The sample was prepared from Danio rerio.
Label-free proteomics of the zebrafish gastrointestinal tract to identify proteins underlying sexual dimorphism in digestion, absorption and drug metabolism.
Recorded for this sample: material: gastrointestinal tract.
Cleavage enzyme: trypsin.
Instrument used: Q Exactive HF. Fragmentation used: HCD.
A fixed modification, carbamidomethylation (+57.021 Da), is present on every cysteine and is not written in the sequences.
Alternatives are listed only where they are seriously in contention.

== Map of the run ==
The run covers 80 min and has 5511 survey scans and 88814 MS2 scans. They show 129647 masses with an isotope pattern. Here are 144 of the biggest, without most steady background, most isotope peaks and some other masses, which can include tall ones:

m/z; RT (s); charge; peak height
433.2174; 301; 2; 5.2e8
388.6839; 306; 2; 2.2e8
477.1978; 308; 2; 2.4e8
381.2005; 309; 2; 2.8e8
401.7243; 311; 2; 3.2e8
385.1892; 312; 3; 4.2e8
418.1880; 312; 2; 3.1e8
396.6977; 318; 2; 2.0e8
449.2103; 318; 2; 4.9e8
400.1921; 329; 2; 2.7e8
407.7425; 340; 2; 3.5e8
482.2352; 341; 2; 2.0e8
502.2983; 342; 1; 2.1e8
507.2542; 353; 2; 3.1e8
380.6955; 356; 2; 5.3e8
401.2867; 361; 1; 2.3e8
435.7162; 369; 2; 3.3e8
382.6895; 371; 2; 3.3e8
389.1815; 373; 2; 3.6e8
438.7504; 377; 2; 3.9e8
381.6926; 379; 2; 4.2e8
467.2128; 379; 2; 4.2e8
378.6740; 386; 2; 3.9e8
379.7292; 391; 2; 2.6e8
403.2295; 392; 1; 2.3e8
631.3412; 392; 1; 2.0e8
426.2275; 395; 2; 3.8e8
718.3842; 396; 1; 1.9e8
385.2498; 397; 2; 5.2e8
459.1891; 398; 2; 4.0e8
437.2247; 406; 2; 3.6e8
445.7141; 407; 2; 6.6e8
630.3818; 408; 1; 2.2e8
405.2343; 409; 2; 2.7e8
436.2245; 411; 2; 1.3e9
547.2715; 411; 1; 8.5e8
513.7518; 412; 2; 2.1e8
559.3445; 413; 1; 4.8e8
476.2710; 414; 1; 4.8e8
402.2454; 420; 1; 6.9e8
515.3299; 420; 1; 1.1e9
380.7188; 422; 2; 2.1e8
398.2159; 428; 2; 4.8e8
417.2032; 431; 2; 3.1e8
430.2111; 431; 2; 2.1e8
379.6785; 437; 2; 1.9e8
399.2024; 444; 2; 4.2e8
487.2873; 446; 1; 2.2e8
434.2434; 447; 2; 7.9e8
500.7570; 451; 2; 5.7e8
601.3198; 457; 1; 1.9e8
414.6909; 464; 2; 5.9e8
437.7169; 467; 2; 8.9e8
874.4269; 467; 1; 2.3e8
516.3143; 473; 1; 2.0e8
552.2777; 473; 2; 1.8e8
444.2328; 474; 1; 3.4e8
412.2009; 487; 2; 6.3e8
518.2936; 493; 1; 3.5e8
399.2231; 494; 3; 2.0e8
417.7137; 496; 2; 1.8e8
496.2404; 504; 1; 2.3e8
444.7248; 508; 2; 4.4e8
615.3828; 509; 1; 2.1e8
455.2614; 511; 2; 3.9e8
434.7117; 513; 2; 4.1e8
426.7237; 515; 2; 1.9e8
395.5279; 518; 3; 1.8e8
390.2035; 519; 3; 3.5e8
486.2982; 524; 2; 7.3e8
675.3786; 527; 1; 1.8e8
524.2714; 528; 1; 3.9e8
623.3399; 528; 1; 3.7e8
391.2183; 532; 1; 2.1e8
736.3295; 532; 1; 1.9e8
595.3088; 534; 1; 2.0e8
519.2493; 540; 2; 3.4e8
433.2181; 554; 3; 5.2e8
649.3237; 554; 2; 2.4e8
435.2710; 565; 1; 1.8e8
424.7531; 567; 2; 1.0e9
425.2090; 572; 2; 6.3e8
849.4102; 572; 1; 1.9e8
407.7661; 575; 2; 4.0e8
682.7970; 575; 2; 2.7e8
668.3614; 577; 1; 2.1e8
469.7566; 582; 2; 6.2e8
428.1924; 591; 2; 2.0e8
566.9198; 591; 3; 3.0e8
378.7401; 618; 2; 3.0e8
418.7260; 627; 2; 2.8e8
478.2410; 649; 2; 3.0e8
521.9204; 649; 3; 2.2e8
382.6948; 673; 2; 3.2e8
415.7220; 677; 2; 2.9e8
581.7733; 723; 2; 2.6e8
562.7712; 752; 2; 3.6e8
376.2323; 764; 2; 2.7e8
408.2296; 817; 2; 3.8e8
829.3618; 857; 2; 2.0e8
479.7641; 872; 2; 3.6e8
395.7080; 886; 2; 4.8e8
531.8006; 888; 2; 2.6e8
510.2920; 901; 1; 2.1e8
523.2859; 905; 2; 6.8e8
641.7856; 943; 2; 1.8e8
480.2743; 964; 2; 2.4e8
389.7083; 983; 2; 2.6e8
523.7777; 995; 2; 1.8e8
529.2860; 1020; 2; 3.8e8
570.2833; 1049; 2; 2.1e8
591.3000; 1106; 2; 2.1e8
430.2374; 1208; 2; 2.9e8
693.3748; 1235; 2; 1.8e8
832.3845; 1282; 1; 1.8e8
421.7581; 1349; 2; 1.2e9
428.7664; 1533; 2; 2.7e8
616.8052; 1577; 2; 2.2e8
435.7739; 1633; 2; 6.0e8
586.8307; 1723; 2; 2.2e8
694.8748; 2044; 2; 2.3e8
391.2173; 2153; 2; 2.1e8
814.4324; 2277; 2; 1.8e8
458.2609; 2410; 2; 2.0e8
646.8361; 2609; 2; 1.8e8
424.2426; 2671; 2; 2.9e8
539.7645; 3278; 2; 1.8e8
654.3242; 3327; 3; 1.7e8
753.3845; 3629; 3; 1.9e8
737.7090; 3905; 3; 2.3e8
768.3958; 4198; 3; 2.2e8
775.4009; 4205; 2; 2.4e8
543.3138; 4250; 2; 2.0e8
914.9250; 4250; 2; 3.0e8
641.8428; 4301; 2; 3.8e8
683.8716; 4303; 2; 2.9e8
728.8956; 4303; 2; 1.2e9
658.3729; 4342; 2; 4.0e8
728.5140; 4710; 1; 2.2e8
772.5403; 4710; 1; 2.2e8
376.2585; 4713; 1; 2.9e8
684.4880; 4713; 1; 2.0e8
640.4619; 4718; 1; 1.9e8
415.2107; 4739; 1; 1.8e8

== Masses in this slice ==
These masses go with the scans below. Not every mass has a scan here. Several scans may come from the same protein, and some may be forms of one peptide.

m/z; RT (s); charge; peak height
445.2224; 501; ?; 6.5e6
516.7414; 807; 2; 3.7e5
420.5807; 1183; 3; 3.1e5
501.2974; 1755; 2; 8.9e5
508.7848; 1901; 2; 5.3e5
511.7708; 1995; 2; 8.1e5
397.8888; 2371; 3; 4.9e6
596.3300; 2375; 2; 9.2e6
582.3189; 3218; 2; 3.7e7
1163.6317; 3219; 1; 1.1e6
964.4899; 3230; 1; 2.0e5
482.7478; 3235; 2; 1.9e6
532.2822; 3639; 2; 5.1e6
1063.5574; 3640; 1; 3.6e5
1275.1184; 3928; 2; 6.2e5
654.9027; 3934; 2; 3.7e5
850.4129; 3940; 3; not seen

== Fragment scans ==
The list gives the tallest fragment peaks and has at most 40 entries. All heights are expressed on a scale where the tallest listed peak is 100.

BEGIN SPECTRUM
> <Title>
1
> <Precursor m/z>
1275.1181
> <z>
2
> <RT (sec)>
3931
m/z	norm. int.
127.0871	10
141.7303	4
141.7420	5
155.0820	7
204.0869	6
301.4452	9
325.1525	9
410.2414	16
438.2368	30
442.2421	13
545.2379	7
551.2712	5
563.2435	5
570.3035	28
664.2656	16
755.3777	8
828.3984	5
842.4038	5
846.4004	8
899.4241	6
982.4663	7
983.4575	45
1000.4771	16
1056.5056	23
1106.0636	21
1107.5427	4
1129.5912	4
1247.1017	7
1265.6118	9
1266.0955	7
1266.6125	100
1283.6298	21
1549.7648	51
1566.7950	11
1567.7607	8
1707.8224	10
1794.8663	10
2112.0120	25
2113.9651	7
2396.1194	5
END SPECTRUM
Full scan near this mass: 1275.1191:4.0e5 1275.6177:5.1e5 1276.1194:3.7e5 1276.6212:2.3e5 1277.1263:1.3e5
Interpreted peaks: 127.0871 is a2 | 155.0820 is b2 | 325.1525 is b4 | 410.2414 is a5 | 438.2368 is b5 | 442.2421 is y4 | 563.2435 is internal P(ox)GFSGT | 570.3035 is y6 | 755.3777 is b8 | 842.4038 is b9 | 899.4241 is b10 | 982.4663 is b11-H2O | 983.4575 is y10 | 1000.4771 is b11 | 1056.5056 is y22++ | 1265.6118 is b14-H2O | 1266.6125 is y13 | 1283.6298 is b14 | 1549.7648 is y16 | 1566.7950 is b17 | 1707.8224 is y18 | 1794.8663 is y19 | 2112.0120 is y22
Best candidate: GPP(ox)GLP(ox)GFSGTP(ox)GIP(ox)GLP(ox)GQDGAP(ox)GPR - 0.35

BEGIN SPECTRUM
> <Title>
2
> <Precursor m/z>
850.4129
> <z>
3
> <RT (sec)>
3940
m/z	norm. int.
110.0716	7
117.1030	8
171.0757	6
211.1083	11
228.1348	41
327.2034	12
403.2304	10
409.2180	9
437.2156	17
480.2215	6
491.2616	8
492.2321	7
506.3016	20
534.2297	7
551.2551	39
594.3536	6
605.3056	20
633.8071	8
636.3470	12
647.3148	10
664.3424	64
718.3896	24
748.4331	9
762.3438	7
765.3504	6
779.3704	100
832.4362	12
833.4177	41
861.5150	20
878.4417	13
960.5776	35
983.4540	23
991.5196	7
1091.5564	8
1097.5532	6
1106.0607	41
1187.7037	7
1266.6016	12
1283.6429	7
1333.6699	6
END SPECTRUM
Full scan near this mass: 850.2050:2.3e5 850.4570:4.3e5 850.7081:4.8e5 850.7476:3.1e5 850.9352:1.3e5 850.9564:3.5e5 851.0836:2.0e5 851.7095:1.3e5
Interpreted peaks: no ion series assigned
Best candidate: not identified

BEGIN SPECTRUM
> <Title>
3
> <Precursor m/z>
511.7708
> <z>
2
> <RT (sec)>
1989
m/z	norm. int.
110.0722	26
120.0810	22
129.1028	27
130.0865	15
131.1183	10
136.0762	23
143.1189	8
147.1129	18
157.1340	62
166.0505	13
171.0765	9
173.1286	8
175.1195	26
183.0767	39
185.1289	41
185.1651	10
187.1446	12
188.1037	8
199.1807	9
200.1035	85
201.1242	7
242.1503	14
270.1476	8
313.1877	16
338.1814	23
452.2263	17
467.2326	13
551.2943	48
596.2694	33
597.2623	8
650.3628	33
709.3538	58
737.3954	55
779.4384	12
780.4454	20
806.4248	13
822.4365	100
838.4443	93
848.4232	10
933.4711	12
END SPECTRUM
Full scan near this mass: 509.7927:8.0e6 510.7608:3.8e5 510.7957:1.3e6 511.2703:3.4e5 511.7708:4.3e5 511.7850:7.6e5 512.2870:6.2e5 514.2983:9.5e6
Interpreted peaks: 136.0762 is immonium Y | 175.1195 is y1 | 183.0767 is b2-NH3 | 200.1035 is b2 | 242.1503 is internal QL | 313.1877 is b3 | 338.1814 is y2 | 596.2694 is y4 | 709.3538 is y5 | 822.4365 is y6 | 933.4711 is y7-NH3
Best candidate: AQLLEEYR as its M+1 isotope - 0.99

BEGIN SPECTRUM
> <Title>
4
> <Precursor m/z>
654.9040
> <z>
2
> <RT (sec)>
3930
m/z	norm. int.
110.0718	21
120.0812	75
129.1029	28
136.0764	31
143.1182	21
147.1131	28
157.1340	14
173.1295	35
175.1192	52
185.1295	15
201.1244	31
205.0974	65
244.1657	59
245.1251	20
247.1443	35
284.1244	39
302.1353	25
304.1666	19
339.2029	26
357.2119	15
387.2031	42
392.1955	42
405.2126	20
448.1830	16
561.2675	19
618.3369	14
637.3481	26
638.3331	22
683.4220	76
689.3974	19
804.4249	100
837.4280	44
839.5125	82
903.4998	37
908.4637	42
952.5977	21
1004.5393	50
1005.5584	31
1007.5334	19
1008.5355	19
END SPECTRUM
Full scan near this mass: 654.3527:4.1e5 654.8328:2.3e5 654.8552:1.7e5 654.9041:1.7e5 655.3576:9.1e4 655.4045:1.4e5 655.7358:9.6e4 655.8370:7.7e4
Interpreted peaks: 157.1340 is a2 | 175.1192 is y1 | 185.1295 is b2 | 339.2029 is b4-H2O | 357.2119 is b4 | 683.4220 is y7 | 839.5125 is y9 | 952.5977 is y10
Best candidate: AITALGVPAVGALR - 0.90

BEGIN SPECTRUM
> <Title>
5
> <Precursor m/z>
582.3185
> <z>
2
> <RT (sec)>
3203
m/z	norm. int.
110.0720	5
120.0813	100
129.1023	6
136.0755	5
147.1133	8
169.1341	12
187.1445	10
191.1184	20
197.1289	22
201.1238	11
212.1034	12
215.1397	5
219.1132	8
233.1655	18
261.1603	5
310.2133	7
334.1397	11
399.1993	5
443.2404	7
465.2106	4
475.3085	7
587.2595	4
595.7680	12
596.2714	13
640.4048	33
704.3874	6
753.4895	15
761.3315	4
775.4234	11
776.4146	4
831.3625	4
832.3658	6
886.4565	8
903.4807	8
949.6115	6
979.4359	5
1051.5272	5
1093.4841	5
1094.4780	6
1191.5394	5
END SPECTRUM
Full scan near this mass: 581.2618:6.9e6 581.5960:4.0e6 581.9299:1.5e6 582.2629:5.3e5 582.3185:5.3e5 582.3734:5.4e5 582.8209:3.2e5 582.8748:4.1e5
Interpreted peaks: 120.0813 is immonium F | 129.1023 is y1-H2O | 147.1133 is y1 | 233.1655 is a2 | 261.1603 is b2 | 443.2404 is y8-H2O++ | 704.3874 is y6 | 775.4234 is y7 | 886.4565 is y8-NH3 | 903.4807 is y8
Best candidate: FLQASEDLLK - 0.90

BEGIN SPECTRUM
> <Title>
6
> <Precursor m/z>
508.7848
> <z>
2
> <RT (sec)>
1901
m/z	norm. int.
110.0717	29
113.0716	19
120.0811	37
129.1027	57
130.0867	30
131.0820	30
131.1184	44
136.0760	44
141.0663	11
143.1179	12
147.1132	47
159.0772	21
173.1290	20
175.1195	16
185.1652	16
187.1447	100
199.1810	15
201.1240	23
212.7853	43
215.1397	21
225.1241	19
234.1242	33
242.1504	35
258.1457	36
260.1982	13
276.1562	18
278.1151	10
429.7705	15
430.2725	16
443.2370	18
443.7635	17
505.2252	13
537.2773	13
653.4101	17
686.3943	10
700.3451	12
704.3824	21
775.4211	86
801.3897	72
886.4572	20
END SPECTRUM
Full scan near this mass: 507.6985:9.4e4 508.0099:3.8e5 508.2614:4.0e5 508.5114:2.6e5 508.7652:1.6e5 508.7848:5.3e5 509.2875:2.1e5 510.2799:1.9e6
Against scan 5, this peptide measures about 147.07 Da lighter. Recurring here: that scan's y1, y6 and y7.
Interpreted peaks: 129.1027 is y1-H2O | 130.0867 is y1-NH3 | 147.1132 is y1 | 225.1241 is b2-NH3 | 242.1504 is b2 | 260.1982 is y2 | 443.2370 is y8-H2O++ | 704.3824 is y6 | 775.4211 is y7 | 886.4572 is y8-NH3
Best candidate: LQASEDLLK - 0.99

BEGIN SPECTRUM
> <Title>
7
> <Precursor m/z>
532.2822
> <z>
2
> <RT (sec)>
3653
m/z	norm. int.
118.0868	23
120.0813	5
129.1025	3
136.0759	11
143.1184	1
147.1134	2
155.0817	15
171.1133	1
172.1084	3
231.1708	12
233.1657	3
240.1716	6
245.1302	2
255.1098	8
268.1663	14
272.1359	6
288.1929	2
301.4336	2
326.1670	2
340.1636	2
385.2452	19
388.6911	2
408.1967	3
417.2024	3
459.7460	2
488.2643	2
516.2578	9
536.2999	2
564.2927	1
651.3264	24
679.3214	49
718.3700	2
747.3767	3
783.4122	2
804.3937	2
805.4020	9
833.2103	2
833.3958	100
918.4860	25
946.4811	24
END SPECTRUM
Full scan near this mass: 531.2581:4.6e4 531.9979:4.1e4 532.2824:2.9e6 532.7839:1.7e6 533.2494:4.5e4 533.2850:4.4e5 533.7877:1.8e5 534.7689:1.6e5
Interpreted peaks: 118.0868 is y1 | 120.0813 is immonium F | 136.0759 is immonium Y | 143.1184 is internal GL-CO | 155.0817 is internal PG | 171.1133 is internal GL | 231.1708 is y2 | 245.1302 is internal PF | 255.1098 is b2-NH3 | 268.1663 is internal PGL | 272.1359 is b2 | 288.1929 is y3 | 340.1636 is b5++ | 385.2452 is y4 | 388.6911 is b6++ | 408.1967 is b7-H2O++ | 417.2024 is b7++ | 488.2643 is a4 | 516.2578 is b4 | 564.2927 is internal RPFY | 651.3264 is a5 | 679.3214 is b5 | 805.4020 is a7 | 833.3958 is b7 | 918.4860 is a8 | 946.4811 is b8
Best candidate: DRPFYPGLV - 0.99

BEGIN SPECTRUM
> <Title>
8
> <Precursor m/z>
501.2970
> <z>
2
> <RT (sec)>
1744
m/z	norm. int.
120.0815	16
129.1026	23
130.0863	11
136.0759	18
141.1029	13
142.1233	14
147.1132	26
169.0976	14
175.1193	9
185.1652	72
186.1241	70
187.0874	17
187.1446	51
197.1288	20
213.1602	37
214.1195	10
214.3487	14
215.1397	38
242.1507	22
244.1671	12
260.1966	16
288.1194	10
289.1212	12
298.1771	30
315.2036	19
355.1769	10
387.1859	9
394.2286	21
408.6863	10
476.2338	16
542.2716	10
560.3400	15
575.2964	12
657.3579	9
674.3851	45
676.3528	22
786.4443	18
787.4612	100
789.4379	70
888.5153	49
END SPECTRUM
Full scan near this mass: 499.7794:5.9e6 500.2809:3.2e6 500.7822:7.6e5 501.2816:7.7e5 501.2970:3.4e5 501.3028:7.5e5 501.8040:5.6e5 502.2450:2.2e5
Interpreted peaks: 129.1026 is y1-H2O | 130.0863 is y1-NH3 | 147.1132 is y1 | 185.1652 is a2 | 213.1602 is b2 | 387.1859 is y3-H2O | 476.2338 is y4 | 676.3528 is y6 | 789.4379 is y7
Best candidate: IVLTVAEEK - 0.99

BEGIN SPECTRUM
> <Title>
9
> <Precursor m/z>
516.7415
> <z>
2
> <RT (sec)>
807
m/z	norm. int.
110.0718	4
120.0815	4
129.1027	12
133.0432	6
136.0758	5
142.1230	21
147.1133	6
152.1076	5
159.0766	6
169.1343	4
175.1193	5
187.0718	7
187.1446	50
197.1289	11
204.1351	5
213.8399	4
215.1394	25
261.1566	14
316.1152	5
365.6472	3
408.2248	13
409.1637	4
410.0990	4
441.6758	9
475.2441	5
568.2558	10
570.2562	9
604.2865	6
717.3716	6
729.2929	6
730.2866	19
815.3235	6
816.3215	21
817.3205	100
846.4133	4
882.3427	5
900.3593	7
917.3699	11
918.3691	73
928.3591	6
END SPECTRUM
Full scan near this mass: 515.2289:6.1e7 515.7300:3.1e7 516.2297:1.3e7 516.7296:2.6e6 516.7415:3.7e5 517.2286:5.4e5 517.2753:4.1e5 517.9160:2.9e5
Interpreted peaks: 110.0718 is immonium H | 136.0758 is immonium Y | 159.0766 is a2 | 175.1193 is y1 | 187.0718 is b2 | 316.1152 is b3 | 475.2441 is y3 | 604.2865 is y4 | 717.3716 is y5 | 846.4133 is y6
Best candidate: DAELEHYR - 0.90
Probably co-isolated: ITSCCFGGK, 2+, precursor 515.23. Ions: 147.1133 is y1 | 204.1351 is y2 | 215.1394 is b2 | 261.1566 is y3 | 408.2248 is y4 | 568.2558 is y5 | 815.3235 is y7

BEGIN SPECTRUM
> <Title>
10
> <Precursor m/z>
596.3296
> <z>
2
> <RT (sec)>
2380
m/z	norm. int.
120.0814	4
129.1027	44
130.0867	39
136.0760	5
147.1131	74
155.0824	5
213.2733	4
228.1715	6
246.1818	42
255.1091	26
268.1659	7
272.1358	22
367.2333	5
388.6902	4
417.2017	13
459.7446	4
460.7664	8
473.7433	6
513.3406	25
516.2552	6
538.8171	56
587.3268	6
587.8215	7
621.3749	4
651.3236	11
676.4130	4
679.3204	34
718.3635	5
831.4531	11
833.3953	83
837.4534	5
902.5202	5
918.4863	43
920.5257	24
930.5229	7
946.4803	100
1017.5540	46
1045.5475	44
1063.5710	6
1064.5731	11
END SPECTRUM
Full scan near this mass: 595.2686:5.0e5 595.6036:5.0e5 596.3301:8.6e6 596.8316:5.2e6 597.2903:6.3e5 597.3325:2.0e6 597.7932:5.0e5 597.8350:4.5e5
Against scan 7, this peptide measures about 128.09 Da heavier. Recurring here: that scan's b2, b4, b5, b6++, b7, b7++ and b8. Moved by the same mass: scan 7's y1 to 246.1818 (y2 here), y4 to 513.3406 (y5 here).
Interpreted peaks: 120.0814 is immonium F | 129.1027 is y1-H2O | 130.0867 is y1-NH3 | 136.0760 is immonium Y | 147.1131 is y1 | 155.0824 is internal PG | 228.1715 is y2-H2O | 246.1818 is y2 | 255.1091 is b2-NH3 | 268.1659 is internal PGL | 272.1358 is b2 | 367.2333 is internal PGLV | 388.6902 is b6++ | 417.2017 is b7++ | 460.7664 is y8++ | 473.7433 is b8++ | 513.3406 is y5 | 516.2552 is b4 | 538.8171 is y9++ | 587.3268 is precursor-H2O++ | 587.8215 is precursor-NH3++ | 651.3236 is a5 | 679.3204 is b5 | 833.3953 is b7 | 918.4863 is a8 | 920.5257 is y8 | 946.4803 is b8 | 1017.5540 is a9 | 1045.5475 is b9
Best candidate: DRPFYPGLVK - 0.99

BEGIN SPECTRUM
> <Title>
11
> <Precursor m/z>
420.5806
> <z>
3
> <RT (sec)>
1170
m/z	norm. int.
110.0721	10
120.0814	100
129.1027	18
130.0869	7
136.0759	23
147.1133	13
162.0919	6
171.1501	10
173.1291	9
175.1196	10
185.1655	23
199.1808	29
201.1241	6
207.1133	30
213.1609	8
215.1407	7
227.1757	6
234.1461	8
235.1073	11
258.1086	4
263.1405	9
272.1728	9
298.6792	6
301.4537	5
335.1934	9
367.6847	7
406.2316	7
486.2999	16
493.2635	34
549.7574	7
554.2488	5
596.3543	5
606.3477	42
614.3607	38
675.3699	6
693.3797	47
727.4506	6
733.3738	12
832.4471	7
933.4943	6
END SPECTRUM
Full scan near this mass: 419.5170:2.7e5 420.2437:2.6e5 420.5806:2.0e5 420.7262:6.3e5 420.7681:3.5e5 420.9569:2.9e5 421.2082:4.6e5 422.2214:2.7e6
Interpreted peaks: 129.1027 is y1-H2O | 130.0869 is y1-NH3 | 147.1133 is y1 | 185.1655 is a2 | 213.1609 is b2 | 733.3738 is y6 | 832.4471 is y7 | 933.4943 is y8
Best candidate: IVLTVAEEKEK as its M+1 isotope - 0.90

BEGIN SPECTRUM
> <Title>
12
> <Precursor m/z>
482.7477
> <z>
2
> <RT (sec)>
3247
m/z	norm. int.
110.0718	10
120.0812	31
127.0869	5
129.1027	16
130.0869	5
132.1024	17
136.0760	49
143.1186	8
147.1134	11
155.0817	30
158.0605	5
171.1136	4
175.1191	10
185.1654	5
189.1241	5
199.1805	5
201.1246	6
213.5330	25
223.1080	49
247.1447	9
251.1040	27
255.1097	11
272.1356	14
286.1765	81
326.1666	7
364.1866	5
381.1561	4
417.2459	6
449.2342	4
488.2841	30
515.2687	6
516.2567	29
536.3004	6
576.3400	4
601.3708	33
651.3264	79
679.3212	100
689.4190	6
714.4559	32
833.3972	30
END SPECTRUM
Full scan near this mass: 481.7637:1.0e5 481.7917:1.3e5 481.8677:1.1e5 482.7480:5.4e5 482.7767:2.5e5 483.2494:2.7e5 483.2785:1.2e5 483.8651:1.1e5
Relative to scan 7, the neutral mass is about 99.07 Da lighter. Recurring here: that scan's b2, b4, b5 and b7. Moved by the same mass: that scan's y2 to 132.1024 (y1 here), y3 to 189.1241 (y2 here), y4 to 286.1765 (y3 here).
Interpreted peaks: 120.0812 is immonium F | 127.0869 is internal PG-CO | 132.1024 is y1 | 136.0760 is immonium Y | 155.0817 is internal PG | 171.1136 is y2-H2O | 189.1241 is y2 | 255.1097 is b2-NH3 | 272.1356 is b2 | 286.1765 is y3 | 516.2567 is b4 | 651.3264 is a5 | 679.3212 is b5 | 833.3972 is b7
Best candidate: DRPFYPGL - 0.99

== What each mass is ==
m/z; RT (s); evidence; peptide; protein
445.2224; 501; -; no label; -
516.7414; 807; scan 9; DAELEHYR; plecb
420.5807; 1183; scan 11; IVLTVAEEKEK as its M+1 isotope; plecb
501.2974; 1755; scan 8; IVLTVAEEK; plecb
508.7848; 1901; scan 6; LQASEDLLK; a variant or close relative of nme2b.1
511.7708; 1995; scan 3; AQLLEEYR as its M+1 isotope; plecb
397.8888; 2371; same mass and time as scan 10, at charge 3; DRPFYPGLVK; nme2b.1
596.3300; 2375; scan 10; DRPFYPGLVK; nme2b.1
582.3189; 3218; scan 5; FLQASEDLLK; a variant or close relative of nme2b.1
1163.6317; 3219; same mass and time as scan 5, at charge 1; FLQASEDLLK; a variant or close relative of nme2b.1
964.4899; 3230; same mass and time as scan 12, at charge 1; DRPFYPGL; nme2b.1
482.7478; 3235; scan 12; DRPFYPGL; nme2b.1
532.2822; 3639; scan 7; DRPFYPGLV; nme2b.1
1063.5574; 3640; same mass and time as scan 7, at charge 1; DRPFYPGLV; nme2b.1
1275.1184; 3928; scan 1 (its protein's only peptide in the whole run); GPP(ox)GLP(ox)GFSGTP(ox)GIP(ox)GLP(ox)GQDGAP(ox)GPR (only a guess); col4a5, if the peptide is right (rests on one peptide)
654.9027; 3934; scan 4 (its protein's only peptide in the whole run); AITALGVPAVGALR; nkpd1 (rests on one peptide)
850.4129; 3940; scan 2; no label; -

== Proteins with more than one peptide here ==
- Scans 3, 8, 9 and 11: 4 peptides of Plectin isoform X1 (plecb, A0A8M9PDC8). These scans cover residues 2577-2584, 4346-4356 and 4983-4990 of its 5908 residues.
- Scans 5, 6, 7, 10 and 12: 5 peptides of Nucleoside diphosphate kinase (nme2b.1, A0AB13A7B3) or of its close relatives.